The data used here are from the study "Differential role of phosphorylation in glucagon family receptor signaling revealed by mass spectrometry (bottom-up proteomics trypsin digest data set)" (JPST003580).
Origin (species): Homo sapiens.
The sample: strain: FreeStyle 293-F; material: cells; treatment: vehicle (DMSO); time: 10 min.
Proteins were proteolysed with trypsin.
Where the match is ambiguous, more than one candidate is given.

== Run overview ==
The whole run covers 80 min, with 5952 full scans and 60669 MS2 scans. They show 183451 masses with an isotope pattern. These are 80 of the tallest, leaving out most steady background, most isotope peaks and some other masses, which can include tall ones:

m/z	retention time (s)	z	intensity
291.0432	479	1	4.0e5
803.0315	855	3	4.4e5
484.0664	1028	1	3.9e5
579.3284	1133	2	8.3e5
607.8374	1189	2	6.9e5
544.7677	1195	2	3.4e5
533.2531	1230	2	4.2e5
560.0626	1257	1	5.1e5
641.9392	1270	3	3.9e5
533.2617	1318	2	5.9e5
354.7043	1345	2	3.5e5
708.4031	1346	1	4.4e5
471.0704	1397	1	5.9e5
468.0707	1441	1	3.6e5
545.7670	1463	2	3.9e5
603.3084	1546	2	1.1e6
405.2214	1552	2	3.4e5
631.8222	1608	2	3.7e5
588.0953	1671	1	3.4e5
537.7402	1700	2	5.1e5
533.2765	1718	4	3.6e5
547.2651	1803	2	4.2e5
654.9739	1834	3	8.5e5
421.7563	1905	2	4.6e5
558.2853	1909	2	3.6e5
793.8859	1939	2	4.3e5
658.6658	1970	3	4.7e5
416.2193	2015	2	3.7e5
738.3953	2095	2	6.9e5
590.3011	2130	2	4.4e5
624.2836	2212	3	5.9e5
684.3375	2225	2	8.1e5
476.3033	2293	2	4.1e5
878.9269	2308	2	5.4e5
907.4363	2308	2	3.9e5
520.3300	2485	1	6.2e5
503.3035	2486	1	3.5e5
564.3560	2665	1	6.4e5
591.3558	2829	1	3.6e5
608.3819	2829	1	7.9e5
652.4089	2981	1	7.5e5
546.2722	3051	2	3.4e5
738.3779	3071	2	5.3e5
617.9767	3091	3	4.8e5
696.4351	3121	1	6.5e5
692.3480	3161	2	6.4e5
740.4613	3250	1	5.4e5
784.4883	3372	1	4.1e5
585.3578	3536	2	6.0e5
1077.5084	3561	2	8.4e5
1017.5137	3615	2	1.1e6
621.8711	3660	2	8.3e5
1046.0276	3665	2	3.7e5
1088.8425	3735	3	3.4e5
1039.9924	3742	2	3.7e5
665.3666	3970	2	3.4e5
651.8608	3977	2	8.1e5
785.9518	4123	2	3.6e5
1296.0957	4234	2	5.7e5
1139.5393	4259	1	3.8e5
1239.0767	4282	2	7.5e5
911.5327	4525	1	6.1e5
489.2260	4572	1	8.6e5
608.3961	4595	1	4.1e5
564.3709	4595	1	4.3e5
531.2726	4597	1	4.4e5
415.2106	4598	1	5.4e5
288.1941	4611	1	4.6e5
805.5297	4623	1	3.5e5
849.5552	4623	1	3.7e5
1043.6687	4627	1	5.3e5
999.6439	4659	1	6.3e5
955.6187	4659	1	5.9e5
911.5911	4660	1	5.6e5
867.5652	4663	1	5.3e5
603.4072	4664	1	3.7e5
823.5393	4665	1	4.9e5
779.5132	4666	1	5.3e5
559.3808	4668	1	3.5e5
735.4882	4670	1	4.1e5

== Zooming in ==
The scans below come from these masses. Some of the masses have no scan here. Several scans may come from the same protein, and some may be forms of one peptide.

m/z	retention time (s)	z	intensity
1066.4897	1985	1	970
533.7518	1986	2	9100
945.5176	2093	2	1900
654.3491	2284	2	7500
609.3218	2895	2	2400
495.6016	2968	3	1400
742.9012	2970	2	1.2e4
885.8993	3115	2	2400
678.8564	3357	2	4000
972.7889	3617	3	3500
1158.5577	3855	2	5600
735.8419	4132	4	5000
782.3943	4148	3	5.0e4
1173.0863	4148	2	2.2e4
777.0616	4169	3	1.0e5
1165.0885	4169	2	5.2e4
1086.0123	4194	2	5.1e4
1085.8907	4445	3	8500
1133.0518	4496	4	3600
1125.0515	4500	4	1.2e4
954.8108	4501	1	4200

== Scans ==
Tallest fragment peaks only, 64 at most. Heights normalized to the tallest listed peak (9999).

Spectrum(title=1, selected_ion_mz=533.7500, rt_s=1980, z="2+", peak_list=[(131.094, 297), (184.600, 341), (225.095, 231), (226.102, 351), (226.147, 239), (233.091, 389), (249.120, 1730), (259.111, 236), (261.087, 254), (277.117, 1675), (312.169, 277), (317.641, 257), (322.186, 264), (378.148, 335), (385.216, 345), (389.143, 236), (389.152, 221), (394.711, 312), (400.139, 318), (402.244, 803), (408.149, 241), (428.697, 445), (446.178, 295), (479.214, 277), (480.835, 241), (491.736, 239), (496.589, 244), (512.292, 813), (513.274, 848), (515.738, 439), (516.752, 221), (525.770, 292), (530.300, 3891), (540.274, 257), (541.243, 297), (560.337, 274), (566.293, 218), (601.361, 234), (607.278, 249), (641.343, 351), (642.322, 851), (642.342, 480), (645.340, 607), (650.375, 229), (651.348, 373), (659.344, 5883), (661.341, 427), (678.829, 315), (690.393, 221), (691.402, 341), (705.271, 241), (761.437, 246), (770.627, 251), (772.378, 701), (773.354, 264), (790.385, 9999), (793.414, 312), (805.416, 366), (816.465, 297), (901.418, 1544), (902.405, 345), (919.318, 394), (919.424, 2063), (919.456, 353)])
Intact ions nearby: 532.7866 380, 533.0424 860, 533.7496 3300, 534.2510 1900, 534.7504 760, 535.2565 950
Peak identities:
y3 +NLR 402.244
y4 +Q 530.300
y5 +E 659.344
y6 +M 790.385
y7 +E 919.424
b2 +FE 277.117
y3-NH3 385.216
y4-H2O 512.292
y4-NH3 513.274
y5-NH3 642.322
y6-H2O 772.378
y6-NH3 773.354
y7-H2O 901.418
y7-NH3 902.405
a2 249.120
EM internal 261.087
Interpretation: FEMEQNLR
Probability: 0.99
Protein: Keratin, type I cytoskeletal 9 (KRT9, P35527) (or a close relative), a common contaminant

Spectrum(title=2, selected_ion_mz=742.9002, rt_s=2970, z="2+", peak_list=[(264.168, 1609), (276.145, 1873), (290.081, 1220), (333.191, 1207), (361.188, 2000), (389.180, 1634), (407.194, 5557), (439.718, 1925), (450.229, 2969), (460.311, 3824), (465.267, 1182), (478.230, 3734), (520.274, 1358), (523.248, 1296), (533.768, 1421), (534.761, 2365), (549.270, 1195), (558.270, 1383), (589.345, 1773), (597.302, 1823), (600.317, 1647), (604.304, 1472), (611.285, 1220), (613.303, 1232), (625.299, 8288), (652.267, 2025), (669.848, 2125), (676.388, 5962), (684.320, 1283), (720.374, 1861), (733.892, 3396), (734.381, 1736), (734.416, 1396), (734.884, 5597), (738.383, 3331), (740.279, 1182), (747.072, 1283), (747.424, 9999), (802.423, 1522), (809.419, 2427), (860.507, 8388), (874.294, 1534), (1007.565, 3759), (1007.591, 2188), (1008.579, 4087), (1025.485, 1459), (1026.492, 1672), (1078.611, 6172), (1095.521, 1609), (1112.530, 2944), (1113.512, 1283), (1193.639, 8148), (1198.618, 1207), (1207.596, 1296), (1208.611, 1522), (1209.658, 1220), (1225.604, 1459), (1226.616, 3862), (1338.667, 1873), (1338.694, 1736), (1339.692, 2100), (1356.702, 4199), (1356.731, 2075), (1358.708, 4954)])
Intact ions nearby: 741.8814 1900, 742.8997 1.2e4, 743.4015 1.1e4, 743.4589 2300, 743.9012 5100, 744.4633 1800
Peak identities:
y4 460.311
y5 +E 589.345
y6 +S 676.388
y7 +A 747.424
y8 +L 860.507
y9 +F 1007.565
y10 +A 1078.611
y11 +D 1193.639
y12 +Y 1356.702
b3 +KYD 407.194
b4 +A 478.230
b5 +F 625.299
b6 +L 738.383
b7 +A 809.419
b9 +SE 1025.485
b10 +S 1112.530
b11 +L 1225.604
b11^2+ 613.303
b12 +I 1338.694
b12^2+ 669.848
y12-NH3 1339.692
b3-H2O 389.180
b6-H2O 720.374
b8-H2O^2+ 439.718
b11-H2O 1207.596
b11-H2O^2+ 604.304
a2 264.168
a5 597.302
prec-H2O^2+ 733.892
prec-NH3^2+ 734.381
b9 iso1 1026.492
Interpretation: KYDAFLASESLIK
Probability: 0.99
Protein: Large ribosomal subunit protein uL1 (RPL10A, P62906)

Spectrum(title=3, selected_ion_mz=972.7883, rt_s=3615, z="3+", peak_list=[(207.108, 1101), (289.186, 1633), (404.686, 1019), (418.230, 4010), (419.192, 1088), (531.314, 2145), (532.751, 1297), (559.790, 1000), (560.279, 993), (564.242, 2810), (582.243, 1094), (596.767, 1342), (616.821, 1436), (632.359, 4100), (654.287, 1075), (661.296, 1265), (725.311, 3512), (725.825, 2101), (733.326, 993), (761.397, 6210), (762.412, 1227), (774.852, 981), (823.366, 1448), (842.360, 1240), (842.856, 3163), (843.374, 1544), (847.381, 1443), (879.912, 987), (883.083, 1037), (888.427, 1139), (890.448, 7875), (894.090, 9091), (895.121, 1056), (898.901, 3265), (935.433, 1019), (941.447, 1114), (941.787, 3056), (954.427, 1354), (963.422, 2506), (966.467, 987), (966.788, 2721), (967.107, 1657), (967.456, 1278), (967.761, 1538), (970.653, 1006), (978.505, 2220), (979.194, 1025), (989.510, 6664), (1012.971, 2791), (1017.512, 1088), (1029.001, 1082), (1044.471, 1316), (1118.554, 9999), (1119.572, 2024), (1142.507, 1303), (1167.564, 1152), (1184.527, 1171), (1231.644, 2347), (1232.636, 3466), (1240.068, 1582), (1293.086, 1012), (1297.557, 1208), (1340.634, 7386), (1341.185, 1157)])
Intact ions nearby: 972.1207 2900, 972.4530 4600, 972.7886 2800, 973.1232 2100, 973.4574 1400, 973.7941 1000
Peak identities: none
Interpretation: unassigned
Part of the spectrum fits: SFPSYYTSHVQEEQIEVEETIEAAK/3 at m/z 972.12, with y3 289.186, y4 418.230, b4 419.192, y5 531.314, y6 632.359, y8 890.448, y9 989.510, y10 1118.554, y11 1231.644

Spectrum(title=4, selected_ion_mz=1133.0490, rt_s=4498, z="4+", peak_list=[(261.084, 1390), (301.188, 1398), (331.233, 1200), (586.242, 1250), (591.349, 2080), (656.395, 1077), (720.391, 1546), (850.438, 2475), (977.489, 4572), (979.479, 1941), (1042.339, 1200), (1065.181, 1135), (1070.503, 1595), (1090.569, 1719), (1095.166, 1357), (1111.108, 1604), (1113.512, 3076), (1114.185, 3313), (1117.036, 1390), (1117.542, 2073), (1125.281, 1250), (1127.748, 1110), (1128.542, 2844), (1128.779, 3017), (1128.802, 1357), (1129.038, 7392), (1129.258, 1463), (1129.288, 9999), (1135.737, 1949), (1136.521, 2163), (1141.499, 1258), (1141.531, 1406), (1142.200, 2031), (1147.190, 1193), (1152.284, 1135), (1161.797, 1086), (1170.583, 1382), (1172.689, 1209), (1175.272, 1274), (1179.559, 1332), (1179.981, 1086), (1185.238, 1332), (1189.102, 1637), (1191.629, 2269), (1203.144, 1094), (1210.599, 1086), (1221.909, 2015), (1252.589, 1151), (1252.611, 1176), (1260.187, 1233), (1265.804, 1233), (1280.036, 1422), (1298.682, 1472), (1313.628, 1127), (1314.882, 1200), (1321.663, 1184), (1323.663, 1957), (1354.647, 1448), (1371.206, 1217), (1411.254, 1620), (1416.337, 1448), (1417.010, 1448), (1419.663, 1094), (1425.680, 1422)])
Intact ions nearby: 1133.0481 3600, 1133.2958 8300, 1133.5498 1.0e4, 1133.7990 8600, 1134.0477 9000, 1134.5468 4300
Peak identities:
y3 +ALK 331.233
y5 +LM(+15.99) 591.349
y6 +E 720.391
y8 +QE 977.489
y9 +L 1090.569
y10 +T 1191.629
b6 586.242
b28^3+ 1070.503
b29^3+ +E 1113.512
b30^3+ +T 1147.190
b34^3+ 1313.628
y6-CH4SO 656.395
prec-CH4SO^4+ 1117.036
prec-H2O^4+ 1128.542
prec-NH3^4+ 1128.802
Interpretation: QGVDADINGLRQVLDNLTMEKSDLEM(+31.99)QYETLQEELM(+15.99)ALK
Probability: 0.15
Close rivals: QGVDADINGLRQVLDNLTM(+31.99)EKSDLEMQYETLQEELM(+15.99)ALK (confidence 0.15)
Positional isomers that this scan does not fully resolve.
Protein: Keratin, type I cytoskeletal 9 (KRT9, P35527) (or a close relative), a common contaminant, if the peptide is right

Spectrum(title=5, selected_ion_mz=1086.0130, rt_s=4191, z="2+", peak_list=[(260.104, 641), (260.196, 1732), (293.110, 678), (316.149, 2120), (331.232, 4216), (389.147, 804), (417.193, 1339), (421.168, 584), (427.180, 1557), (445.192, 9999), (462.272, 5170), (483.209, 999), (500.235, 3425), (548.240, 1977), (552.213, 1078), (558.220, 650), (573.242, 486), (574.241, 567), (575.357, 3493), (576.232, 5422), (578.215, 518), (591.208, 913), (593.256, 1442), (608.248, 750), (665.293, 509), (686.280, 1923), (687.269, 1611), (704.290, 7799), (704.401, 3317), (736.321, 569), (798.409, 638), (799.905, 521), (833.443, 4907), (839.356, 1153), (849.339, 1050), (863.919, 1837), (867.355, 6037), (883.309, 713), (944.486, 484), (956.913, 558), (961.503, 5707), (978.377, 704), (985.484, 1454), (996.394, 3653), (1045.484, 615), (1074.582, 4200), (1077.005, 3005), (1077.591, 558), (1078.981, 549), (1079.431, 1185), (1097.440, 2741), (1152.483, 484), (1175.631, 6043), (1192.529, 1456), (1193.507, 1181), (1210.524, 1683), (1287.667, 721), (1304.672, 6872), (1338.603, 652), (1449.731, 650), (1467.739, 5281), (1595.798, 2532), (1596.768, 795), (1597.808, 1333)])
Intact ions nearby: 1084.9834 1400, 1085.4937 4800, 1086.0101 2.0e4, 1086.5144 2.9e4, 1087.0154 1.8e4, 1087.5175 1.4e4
Peak identities:
y2 +LK 260.196
y3 +A 331.232
y4 +M 462.272
y5 +L 575.357
y6 +E 704.401
y7 +E 833.443
y8 +Q 961.503
y9 +L 1074.582
y10 +T 1175.631
y11 +E 1304.672
y12 +Y 1467.739
y13 +Q 1595.798
y13^2+ 798.409
y14^2+ +M 863.919
b3 +SDL 316.149
b4 +E 445.192
b5 +M 576.232
b6 +Q 704.290
b7 +Y 867.355
b8 +E 996.394
b9 +T 1097.440
b10 +L 1210.524
y12-H2O 1449.731
b4-H2O 427.180
b5-H2O 558.220
b6-H2O 686.280
b6-NH3 687.269
b7-H2O 849.339
b8-H2O 978.377
b9-H2O 1079.431
b10-H2O 1192.529
b10-NH3 1193.507
a4 417.193
a5 548.240
a7 839.356
prec-H2O^2+ 1077.005
MQ internal 260.104
YE internal 293.110
EMQ internal 389.147
QYE internal 421.168
LQEE internal 500.235
EMQY internal 552.213
Interpretation: SDLEMQYETLQEELMALK
Probability: 0.99
Protein: Keratin, type I cytoskeletal 9 (KRT9, P35527) (or a close relative), a common contaminant

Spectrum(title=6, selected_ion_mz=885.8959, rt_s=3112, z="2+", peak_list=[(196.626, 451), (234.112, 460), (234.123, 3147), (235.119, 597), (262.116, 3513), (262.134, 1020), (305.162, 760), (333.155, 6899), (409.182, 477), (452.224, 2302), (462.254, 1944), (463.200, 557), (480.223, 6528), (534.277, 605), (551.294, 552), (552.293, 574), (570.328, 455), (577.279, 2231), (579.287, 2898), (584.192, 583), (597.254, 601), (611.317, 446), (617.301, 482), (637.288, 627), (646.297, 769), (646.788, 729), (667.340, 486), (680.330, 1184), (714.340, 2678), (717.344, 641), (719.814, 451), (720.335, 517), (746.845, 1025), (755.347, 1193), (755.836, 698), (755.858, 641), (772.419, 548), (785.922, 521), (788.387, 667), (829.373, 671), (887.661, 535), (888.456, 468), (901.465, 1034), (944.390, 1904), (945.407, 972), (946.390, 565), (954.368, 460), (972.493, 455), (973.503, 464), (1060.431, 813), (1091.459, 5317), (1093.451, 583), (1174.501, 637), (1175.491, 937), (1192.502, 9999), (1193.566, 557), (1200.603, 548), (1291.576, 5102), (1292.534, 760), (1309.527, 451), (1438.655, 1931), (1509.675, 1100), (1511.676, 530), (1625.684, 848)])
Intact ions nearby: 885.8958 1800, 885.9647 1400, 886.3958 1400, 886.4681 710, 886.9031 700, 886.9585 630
Peak identities:
y4 462.254
y5 +D 577.279
y6 +H 714.340
y7 +D 829.373
y8 +D 944.390
y9 +F 1091.459
y10 +T 1192.502
y11 +V 1291.576
y11^2+ 646.297
y12 +F 1438.655
y12^2+ 719.814
b2 +(+57.02)-GF 262.116
b3 +A 333.155
b4 +F 480.223
b5 +V 579.287
b6 +T 680.330
b11 1309.527
b13 +TV 1509.675
b13^2+ 755.347
y10-H2O 1174.501
y10-NH3 1175.491
y11-H2O^2+ 637.288
y13-NH3^2+ 746.845
a2 234.123
a3 305.162
a4 452.224
a5 551.294
Interpretation: (+57.02)-GFAFVTFDDHDTVDK
Probability: 0.75
Protein: Heterogeneous nuclear ribonucleoprotein A3 (HNRNPA3, P51991), if the peptide is right

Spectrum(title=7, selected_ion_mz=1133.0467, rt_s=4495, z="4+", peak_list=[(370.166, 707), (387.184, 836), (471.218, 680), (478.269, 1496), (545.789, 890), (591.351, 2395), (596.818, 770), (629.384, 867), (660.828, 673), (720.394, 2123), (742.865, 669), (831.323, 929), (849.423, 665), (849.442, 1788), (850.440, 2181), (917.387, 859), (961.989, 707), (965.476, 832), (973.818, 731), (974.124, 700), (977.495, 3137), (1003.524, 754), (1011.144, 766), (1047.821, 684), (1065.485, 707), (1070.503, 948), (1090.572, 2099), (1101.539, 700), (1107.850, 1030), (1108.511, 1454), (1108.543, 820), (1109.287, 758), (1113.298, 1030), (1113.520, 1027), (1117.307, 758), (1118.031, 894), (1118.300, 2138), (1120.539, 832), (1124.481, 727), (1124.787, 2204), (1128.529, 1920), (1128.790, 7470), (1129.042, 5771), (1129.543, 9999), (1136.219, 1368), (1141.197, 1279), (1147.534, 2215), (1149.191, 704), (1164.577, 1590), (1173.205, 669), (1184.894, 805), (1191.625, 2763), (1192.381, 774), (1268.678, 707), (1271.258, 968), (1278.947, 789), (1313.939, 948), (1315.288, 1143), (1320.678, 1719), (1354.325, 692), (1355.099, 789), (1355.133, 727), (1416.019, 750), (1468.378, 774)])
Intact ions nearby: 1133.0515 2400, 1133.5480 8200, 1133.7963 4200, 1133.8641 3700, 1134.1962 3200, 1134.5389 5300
Peak identities:
y4 478.269
y5 +L 591.351
y6 +E 720.394
y7 +E 849.442
y8 +Q 977.495
y9 +L 1090.572
y9^2+ 545.789
y10 +T 1191.625
y11 +E 1320.678
b5 471.218
b18^2+ 961.989
b28^3+ 1070.503
b29^3+ +E 1113.520
b31^3+ +TL 1184.894
prec-NH3^4+ 1128.790
prec-NH3^4+ iso1 1129.042
Interpretation: QGVDADINGLRQVLDNLTMEKSDLEM(+31.99)QYETLQEELM(+15.99)ALK
Probability: 0.20
Close rivals: QGVDADINGLRQVLDNLTM(+31.99)EKSDLEMQYETLQEELM(+15.99)ALK (confidence 0.15)
Positional isomers that this scan does not fully resolve.
Protein: Keratin, type I cytoskeletal 9 (KRT9, P35527) (or a close relative), a common contaminant, if the peptide is right

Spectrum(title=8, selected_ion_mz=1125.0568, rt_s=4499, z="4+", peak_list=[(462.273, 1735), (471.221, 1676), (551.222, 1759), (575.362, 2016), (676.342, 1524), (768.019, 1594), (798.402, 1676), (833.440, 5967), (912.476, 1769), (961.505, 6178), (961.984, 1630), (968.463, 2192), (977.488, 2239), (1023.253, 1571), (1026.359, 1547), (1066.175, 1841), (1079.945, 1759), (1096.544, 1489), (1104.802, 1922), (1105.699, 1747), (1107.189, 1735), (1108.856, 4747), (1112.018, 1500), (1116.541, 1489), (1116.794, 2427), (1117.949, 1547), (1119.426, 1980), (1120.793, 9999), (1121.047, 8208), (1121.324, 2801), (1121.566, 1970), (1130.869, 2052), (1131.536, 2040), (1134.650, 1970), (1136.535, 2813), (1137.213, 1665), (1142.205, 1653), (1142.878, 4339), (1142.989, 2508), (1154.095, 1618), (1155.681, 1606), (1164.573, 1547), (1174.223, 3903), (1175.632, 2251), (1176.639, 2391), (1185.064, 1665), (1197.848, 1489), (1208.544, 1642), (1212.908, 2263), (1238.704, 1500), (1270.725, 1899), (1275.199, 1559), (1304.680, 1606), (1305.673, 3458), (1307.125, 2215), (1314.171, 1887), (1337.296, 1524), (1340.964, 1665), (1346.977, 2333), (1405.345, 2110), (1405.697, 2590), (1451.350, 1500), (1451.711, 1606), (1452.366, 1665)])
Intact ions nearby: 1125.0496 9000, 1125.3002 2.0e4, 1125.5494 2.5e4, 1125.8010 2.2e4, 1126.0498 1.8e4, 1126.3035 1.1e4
Peak identities:
y4 462.273
y5 +L 575.362
y7 +EE 833.440
y8 +Q 961.505
y10 +TL 1175.632
y11 +E 1304.680
y13^2+ +QY 798.402
y24^3+ 968.463
b5 471.221
b18^2+ 961.984
b26^2+ 1451.711
b11-H2O 1121.566
prec-NH3^4+ 1120.793
prec-NH3^4+ iso1 1121.047
y10 iso1 1176.639
Interpretation: QGVDADINGLRQVLDNLTM(+15.99)EKSDLEMQYETLQEELMALK
Probability: 0.45
Close rivals: QGVDADINGLRQVLDNLTMEKSDLEM(+15.99)QYETLQEELMALK (confidence 0.45)
Positional isomers that this scan does not fully resolve.
Protein: Keratin, type I cytoskeletal 9 (KRT9, P35527) (or a close relative), a common contaminant

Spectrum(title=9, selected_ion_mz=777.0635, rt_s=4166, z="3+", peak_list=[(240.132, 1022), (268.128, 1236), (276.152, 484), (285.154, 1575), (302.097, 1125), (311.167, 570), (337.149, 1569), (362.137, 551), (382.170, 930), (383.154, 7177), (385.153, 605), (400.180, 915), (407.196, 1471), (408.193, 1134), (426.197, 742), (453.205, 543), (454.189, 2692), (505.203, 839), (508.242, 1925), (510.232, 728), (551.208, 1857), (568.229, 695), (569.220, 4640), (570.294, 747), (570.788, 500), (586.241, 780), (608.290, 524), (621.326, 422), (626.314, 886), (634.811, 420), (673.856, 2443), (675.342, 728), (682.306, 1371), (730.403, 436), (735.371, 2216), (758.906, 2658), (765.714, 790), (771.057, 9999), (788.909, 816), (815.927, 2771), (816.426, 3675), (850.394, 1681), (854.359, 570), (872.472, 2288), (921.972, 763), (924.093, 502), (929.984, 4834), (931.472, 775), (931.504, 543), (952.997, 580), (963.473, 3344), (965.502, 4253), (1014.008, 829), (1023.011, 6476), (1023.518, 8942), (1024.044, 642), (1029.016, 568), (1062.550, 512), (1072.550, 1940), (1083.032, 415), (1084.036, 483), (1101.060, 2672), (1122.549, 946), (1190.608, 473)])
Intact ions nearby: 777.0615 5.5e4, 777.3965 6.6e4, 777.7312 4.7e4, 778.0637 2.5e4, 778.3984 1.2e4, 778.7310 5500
Peak identities:
y2 +EK 276.152
y3 +M 407.196
y4 +T 508.242
y5 +L 621.326
y5^2+ 311.167
y6 +N 735.371
y7 +D 850.394
y8 +L 963.473
y9 +V 1062.550
y10 +Q 1190.608
y11^2+ +R 673.856
y12^2+ +L 730.403
y13^2+ +G 758.906
y14^2+ +N 815.927
y15^2+ +I 872.472
y16^2+ +D 929.984
y17^2+ +A 965.502
y18^2+ +D 1023.011
y19^2+ +V 1072.550
y20^2+ +G 1101.060
b3 +QGV 285.154
b4 +D 400.180
b6 +AD 586.241
b11^2+ 570.294
y18-H2O^2+ 1014.008
b3-NH3 268.128
b4-H2O 382.170
b4-NH3 383.154
b5-H2O 453.205
b5-NH3 454.189
b6-H2O 568.229
b6-NH3 569.220
b7-NH3 682.306
b11-NH3 1122.549
b13-NH3^2+ 675.342
b15-H2O^2+ 788.909
b18-H2O^2+ 952.997
b20-H2O^2+ 1083.032
prec-H2O^3+ 771.057
DAD internal 302.097
TME internal 362.137
y14^2+ iso1 816.426
y18^2+ iso1 1023.518
Interpretation: QGVDADINGLRQVLDNLTMEK
Probability: 0.99
Protein: Keratin, type I cytoskeletal 9 (KRT9, P35527) (or a close relative), a common contaminant

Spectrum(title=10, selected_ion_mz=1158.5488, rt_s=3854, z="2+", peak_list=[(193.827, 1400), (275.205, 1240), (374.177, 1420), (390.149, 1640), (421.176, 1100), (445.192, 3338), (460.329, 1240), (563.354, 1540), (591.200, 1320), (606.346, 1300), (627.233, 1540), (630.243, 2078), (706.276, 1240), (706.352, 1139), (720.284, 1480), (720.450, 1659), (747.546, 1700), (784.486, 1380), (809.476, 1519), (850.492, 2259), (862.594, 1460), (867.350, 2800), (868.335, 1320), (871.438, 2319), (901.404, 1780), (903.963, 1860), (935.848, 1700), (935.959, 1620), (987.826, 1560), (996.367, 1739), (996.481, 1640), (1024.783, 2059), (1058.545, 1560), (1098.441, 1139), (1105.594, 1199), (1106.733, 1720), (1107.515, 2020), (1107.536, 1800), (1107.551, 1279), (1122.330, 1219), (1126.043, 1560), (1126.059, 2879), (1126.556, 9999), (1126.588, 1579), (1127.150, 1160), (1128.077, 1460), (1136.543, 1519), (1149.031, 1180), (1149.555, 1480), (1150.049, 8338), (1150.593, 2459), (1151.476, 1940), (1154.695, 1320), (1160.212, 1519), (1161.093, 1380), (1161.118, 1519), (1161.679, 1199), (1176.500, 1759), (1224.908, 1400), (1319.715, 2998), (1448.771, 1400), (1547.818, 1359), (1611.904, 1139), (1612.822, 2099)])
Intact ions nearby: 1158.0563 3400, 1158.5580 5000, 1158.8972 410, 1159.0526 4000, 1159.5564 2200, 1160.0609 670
Peak identities:
y2 +KK 275.205
y9 1105.594
y11 +TL 1319.715
y12 +E 1448.771
b4 445.192
b7 +MQ(+0.98)Y 868.335
b9 +ET 1098.441
y7-CH4SO 784.486
y13-CH4SO 1547.818
prec-CH4SO^2+ 1126.556
prec-H2O^2+ 1149.555
prec-NH3^2+ 1150.049
Interpretation: SDLEMQ(+0.98)YETLQEELM(+15.99)ALKK
Probability: 0.40
Close rivals: SDLEMQYETLQEELM(+15.99)ALKK with an M+1 precursor (confidence 0.15)
Either deamidation, or the instrument picked a heavier isotope.
Protein: Keratin, type I cytoskeletal 9 (KRT9, P35527) (or a close relative), a common contaminant, if the peptide is right

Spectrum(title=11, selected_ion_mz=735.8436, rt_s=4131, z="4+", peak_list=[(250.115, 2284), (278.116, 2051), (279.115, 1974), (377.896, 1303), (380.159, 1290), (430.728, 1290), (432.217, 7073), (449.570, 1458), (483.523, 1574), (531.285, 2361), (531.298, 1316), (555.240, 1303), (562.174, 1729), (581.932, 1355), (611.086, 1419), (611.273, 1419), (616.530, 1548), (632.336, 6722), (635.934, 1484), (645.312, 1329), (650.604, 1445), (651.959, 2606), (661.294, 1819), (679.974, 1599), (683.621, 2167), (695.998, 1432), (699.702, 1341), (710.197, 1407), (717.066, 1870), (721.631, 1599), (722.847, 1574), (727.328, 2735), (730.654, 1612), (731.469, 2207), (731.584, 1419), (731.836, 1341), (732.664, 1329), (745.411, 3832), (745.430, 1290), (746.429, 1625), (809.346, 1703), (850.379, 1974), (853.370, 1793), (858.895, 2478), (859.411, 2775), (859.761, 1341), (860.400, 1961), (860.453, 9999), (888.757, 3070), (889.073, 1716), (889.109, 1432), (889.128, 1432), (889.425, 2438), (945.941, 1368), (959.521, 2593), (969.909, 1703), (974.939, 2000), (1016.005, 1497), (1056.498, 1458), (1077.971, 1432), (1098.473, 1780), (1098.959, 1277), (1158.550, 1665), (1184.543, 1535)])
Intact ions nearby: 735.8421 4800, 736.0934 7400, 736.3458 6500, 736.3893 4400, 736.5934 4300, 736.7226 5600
Peak identities:
y4 432.217
y5 +V 531.285
y6 +T 632.336
y7 +L 745.411
y8 +D 860.453
y8^2+ 430.728
y9 +V 959.521
y20^2+ 1158.550
y22^3+ +PY 859.411
b2 +NY 278.116
b18^2+ 1098.473
a2 250.115
prec-NH3^4+ 731.584
prec-NH3^4+ iso1 731.836
Interpretation: NYSPYYNTIDDLKDQIVDLTVGNNK plus a calcium ion in place of two protons (+37.947 Da), site not determined
Probability: 0.40
Protein: Keratin, type I cytoskeletal 9 (KRT9, P35527) (or a close relative), a common contaminant, if the peptide is right

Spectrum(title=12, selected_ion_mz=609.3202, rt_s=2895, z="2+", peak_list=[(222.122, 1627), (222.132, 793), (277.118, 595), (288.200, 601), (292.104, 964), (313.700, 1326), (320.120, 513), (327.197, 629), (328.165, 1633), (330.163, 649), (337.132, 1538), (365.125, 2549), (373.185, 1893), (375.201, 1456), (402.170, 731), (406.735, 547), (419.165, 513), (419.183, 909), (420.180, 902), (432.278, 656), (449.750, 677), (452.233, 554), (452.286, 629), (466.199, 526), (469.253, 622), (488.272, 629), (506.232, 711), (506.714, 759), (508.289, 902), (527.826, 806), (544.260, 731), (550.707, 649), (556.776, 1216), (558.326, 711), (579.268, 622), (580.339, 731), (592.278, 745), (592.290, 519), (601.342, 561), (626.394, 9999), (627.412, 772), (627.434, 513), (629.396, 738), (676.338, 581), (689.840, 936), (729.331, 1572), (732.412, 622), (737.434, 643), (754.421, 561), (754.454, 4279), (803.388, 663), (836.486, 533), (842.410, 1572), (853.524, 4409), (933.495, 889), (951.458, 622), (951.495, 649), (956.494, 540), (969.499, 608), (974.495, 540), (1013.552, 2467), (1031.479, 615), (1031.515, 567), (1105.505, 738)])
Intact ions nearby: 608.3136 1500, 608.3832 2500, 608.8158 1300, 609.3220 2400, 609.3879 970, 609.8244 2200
Peak identities:
y2 +LR 288.200
y5 +PQL 626.394
y5^2+ 313.700
y6 +Q 754.454
y7 +V 853.524
y8 +C(+57.02) 1013.552
b2 +(+57.02)-FC(+57.02) 365.125
y6-NH3 737.434
y7-NH3 836.486
a2 337.132
PQLL internal 452.286
Interpretation: (+57.02)-FC(+57.02)VQPQLLR
Probability: 0.85
Protein: Protein MON2 homolog (MON2, Q7Z3U7)

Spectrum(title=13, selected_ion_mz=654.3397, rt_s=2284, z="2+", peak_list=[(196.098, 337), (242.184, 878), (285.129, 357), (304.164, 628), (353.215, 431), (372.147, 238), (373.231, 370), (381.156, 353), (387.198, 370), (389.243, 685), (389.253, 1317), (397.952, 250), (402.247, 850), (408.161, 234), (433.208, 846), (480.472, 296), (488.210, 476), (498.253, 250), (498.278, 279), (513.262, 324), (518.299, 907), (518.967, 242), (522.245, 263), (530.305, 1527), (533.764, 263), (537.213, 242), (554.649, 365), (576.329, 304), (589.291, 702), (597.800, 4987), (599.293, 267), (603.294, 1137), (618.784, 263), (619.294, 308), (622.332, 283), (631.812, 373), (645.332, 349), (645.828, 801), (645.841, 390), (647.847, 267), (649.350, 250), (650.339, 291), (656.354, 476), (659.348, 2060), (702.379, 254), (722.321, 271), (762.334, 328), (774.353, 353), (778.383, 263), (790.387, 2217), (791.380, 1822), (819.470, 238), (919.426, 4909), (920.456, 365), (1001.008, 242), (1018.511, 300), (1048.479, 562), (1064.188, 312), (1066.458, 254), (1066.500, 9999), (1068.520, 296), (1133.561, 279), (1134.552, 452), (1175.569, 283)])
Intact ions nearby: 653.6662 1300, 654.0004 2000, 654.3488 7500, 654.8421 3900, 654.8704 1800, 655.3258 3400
Compared with scan 1, the neutral mass is about 241.18 Da heavier. Shared peaks include that scan's y3, y4, y5, y6 and y7. Moved by the same mass: scan 1's b2 to 518.299 (b4 here).
Peak identities:
y3 +NLR 402.247
y4 +Q 530.305
y5 +E 659.348
y6 +M 790.387
y7 +E 919.426
y8 +F 1066.500
y9^2+ +K 597.800
b2 +IK 242.184
b3 +F 389.253
b4 +E 518.299
b5 +M 649.350
b6 +E 778.383
b9 +QNL 1133.561
y8-H2O 1048.479
y9-NH3^2+ 589.291
prec-H2O^2+ 645.332
prec-NH3^2+ 645.828
FEM internal 408.161
Interpretation: IKFEMEQNLR
Probability: 0.99
Protein: Keratin, type I cytoskeletal 9 (KRT9, P35527) (or a close relative), a common contaminant

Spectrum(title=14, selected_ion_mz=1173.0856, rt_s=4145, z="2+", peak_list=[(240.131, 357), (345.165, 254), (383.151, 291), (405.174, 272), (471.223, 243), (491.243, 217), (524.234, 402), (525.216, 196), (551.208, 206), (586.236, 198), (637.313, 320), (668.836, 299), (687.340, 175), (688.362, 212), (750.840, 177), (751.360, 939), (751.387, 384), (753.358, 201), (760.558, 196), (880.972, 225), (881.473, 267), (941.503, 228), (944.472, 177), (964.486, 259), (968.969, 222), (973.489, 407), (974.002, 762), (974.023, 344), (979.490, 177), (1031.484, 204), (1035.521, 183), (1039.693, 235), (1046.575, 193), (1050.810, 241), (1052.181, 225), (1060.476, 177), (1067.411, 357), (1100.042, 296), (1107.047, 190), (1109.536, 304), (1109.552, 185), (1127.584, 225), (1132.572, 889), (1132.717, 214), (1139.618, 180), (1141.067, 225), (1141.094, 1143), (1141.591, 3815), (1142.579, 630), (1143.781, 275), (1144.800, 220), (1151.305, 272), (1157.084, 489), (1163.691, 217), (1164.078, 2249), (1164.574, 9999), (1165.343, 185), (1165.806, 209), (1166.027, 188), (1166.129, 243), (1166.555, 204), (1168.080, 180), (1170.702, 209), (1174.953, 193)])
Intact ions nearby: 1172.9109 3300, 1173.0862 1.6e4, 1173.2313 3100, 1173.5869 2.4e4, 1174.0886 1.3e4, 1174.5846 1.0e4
Against scan 9, the neutral mass is about 15.99 Da heavier. Recurring here: that scan's b6. Moved by the same mass, divided by the ion's charge: scan 9's y4 to 524.234, y5 to 637.313, y6 to 751.360, y17^2+ to 973.489.
Peak identities:
y4 524.234
y5 +L 637.313
y6 +N 751.360
y8 +LD 979.490
y17^2+ 973.489
b5 471.223
b6 +D 586.236
b19^2+ 1035.521
b20^2+ +E 1100.042
y3-H2O 405.174
y17-CH4SO^2+ 941.503
y17-H2O^2+ 964.486
b4-NH3 383.151
prec-H2O^2+ 1164.078
prec-NH3^2+ 1164.574
Interpretation: QGVDADINGLRQVLDNLTM(+15.99)EK
Probability: 0.90
Protein: Keratin, type I cytoskeletal 9 (KRT9, P35527) (or a close relative), a common contaminant

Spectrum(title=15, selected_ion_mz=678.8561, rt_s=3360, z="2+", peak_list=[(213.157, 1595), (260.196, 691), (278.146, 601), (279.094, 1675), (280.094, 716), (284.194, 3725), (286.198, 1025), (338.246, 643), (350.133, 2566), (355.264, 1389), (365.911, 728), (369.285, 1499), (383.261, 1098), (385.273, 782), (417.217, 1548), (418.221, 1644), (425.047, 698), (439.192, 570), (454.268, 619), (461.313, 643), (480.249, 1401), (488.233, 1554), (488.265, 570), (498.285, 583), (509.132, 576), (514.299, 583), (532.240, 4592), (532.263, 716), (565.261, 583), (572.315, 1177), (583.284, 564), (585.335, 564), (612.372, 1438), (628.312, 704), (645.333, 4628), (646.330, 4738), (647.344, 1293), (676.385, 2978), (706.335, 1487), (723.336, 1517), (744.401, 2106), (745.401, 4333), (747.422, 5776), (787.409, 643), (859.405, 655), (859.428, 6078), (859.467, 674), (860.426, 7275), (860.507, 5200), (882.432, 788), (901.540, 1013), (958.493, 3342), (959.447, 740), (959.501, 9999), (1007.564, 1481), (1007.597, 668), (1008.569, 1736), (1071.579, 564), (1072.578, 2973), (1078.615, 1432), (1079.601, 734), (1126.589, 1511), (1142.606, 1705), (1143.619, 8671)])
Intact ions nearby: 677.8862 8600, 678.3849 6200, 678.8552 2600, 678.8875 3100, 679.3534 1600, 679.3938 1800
Compared with scan 2, this peptide measures about 128.09 Da lighter. Recurring here: scan 2's y6, y7, y8, y9 and y10. Shifted by that mass: that scan's b4 to 350.133 (b3 here).
Peak identities:
y2 +IK 260.196
y6 676.385
y7 +A 747.422
y8 +L 860.507
y9 +F 1007.564
y10 +A 1078.615
b2 +YD 279.094
b3 +A 350.133
y9 iso1 1008.569
Interpretation: YDAFLASESLIK
Probability: 0.99
Protein: Large ribosomal subunit protein uL1 (RPL10A, P62906)
Further peaks fit a co-eluting peptide: LVAIVDVIDQNR/2 at m/z 677.88, with b2 213.157, b3 284.194, y3 417.217, y5 645.333, y6 744.401, y7 859.428, y8 958.493, y9 1071.579, y10 1142.606

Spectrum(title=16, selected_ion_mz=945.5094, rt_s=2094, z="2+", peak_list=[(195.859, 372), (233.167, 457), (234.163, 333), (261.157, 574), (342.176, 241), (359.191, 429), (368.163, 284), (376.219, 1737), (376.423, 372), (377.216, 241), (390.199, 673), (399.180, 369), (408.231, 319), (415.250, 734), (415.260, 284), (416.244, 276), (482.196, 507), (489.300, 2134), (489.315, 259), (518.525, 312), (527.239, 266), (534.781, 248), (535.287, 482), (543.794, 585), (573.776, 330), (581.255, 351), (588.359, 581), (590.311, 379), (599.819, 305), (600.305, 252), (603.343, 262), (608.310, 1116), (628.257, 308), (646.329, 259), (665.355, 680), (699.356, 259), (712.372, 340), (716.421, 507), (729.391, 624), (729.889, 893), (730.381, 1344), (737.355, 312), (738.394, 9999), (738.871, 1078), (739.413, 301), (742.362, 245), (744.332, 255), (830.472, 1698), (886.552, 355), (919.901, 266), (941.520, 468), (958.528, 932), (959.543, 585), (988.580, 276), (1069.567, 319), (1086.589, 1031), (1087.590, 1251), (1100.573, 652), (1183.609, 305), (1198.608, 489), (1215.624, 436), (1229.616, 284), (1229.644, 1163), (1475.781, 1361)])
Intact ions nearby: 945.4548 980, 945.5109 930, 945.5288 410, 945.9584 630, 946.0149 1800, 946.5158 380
Peak identities: none
Interpretation: unknown

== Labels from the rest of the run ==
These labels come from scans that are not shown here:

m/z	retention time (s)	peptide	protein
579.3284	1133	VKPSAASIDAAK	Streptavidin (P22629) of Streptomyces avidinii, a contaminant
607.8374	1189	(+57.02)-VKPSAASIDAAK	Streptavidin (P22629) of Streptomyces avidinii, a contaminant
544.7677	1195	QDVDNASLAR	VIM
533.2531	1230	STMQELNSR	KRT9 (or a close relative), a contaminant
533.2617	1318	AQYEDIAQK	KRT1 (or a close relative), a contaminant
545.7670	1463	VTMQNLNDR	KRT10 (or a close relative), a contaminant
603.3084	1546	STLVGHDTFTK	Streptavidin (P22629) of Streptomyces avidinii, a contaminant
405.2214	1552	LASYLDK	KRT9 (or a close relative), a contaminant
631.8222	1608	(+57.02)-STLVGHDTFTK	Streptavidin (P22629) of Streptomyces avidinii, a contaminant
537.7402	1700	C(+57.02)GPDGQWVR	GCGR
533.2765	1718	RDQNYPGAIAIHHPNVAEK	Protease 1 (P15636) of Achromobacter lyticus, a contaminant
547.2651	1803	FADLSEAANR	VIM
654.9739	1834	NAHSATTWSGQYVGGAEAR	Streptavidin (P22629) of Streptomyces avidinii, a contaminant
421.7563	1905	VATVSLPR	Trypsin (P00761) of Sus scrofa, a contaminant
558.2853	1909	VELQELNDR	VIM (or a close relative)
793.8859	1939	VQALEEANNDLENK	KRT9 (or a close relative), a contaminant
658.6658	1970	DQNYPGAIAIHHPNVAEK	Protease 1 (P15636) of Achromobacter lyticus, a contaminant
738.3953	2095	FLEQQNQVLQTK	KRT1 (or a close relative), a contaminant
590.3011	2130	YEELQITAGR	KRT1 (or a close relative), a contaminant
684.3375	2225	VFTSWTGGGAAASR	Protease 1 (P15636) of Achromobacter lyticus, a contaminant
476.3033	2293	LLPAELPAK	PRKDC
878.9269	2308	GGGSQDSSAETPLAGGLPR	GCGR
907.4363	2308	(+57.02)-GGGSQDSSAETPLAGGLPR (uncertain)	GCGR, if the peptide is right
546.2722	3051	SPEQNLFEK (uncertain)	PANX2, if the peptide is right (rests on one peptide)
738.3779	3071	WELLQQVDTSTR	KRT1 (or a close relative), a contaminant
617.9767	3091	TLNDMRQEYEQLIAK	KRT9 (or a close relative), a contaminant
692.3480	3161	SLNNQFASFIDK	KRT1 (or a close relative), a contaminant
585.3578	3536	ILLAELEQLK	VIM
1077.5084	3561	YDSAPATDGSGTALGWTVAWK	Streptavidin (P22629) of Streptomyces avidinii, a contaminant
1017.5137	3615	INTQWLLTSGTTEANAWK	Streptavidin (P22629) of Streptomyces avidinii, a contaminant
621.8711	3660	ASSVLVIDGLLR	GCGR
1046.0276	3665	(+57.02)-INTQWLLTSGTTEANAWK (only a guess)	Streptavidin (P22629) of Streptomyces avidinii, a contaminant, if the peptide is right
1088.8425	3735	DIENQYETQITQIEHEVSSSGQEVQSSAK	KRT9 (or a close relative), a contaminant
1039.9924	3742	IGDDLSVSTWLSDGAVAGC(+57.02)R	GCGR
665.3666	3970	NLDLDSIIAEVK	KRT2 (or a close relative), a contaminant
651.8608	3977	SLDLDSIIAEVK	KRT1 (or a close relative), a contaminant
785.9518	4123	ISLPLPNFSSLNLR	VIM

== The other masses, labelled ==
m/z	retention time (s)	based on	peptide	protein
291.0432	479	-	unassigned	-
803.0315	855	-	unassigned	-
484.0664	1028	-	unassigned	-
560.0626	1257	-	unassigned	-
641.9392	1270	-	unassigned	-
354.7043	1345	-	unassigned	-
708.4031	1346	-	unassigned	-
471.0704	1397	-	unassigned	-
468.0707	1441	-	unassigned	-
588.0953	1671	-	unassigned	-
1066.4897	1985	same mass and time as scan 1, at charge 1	FEMEQNLR	KRT9 (or a close relative), a contaminant
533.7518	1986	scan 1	FEMEQNLR	KRT9 (or a close relative), a contaminant
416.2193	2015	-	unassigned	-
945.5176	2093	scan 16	unassigned	-
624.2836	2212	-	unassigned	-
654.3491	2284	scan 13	IKFEMEQNLR	KRT9 (or a close relative), a contaminant
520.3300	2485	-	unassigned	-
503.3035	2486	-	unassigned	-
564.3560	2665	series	probably an ethoxylated polymer, in a series with steps of C2H4O	-
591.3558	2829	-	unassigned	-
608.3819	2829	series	probably an ethoxylated polymer, in a series with steps of C2H4O	-
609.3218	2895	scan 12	(+57.02)-FC(+57.02)VQPQLLR	MON2
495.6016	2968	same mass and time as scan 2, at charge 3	KYDAFLASESLIK	RPL10A
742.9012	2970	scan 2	KYDAFLASESLIK	RPL10A
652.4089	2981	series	probably an ethoxylated polymer, in a series with steps of C2H4O	-
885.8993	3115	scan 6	(+57.02)-GFAFVTFDDHDTVDK (uncertain)	HNRNPA3, if the peptide is right
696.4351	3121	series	probably an ethoxylated polymer, in a series with steps of C2H4O	-
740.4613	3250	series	probably an ethoxylated polymer, in a series with steps of C2H4O	-
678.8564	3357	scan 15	YDAFLASESLIK	RPL10A
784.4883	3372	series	probably an ethoxylated polymer, in a series with steps of C2H4O	-
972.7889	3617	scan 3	unassigned	-
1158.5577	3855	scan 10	SDLEMQ(+0.98)YETLQEELM(+15.99)ALKK (only a guess)	KRT9 (or a close relative), a contaminant, if the peptide is right
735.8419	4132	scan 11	NYSPYYNTIDDLKDQIVDLTVGNNK plus a calcium ion in place of two protons (+37.947 Da), site not determined (only a guess)	KRT9 (or a close relative), a contaminant, if the peptide is right
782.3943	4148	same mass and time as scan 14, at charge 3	QGVDADINGLRQVLDNLTM(+15.99)EK	KRT9 (or a close relative), a contaminant
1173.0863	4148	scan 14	QGVDADINGLRQVLDNLTM(+15.99)EK	KRT9 (or a close relative), a contaminant
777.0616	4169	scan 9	QGVDADINGLRQVLDNLTMEK	KRT9 (or a close relative), a contaminant
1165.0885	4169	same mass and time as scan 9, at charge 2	QGVDADINGLRQVLDNLTMEK	KRT9 (or a close relative), a contaminant
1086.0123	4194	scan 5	SDLEMQYETLQEELMALK	KRT9 (or a close relative), a contaminant
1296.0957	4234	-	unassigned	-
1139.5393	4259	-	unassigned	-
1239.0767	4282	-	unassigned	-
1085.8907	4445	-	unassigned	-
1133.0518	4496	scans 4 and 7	QGVDADINGLRQVLDNLTMEKSDLEM(+31.99)QYETLQEELM(+15.99)ALK (only a guess)	KRT9 (or a close relative), a contaminant, if the peptide is right
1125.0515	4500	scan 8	QGVDADINGLRQVLDNLTM(+15.99)EKSDLEMQYETLQEELMALK (site uncertain)	KRT9 (or a close relative), a contaminant
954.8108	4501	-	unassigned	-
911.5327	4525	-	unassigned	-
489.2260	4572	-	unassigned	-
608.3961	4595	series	probably an ethoxylated polymer, in a series with steps of C2H4O	-
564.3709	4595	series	probably an ethoxylated polymer, in a series with steps of C2H4O	-
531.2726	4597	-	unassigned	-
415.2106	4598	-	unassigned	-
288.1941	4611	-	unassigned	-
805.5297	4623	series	probably an ethoxylated polymer, in a series with steps of C2H4O	-
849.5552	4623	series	probably an ethoxylated polymer, in a series with steps of C2H4O	-
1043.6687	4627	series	probably an ethoxylated polymer, in a series with steps of C2H4O	-
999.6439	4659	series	probably an ethoxylated polymer, in a series with steps of C2H4O	-
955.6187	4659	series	probably an ethoxylated polymer, in a series with steps of C2H4O	-
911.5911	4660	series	probably an ethoxylated polymer, in a series with steps of C2H4O	-
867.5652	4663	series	probably an ethoxylated polymer, in a series with steps of C2H4O	-
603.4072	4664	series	probably an ethoxylated polymer, in a series with steps of C2H4O	-
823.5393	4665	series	probably an ethoxylated polymer, in a series with steps of C2H4O	-
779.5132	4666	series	probably an ethoxylated polymer, in a series with steps of C2H4O	-
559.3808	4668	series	probably an ethoxylated polymer, in a series with steps of C2H4O	-
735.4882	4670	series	probably an ethoxylated polymer, in a series with steps of C2H4O	-

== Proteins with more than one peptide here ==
- Scans 1, 5, 8, 9, 13 and 14: 5 peptides of Keratin, type I cytoskeletal 9 (KRT9, P35527), a common contaminant. These scans cover residues 241-289 of its 623 residues. Scans 4, 7, 10 and 11 may belong here too.
- Scans 2 and 15: 2 peptides of Large ribosomal subunit protein uL1 (RPL10A, P62906). These scans cover residues 106-118 of its 217 residues.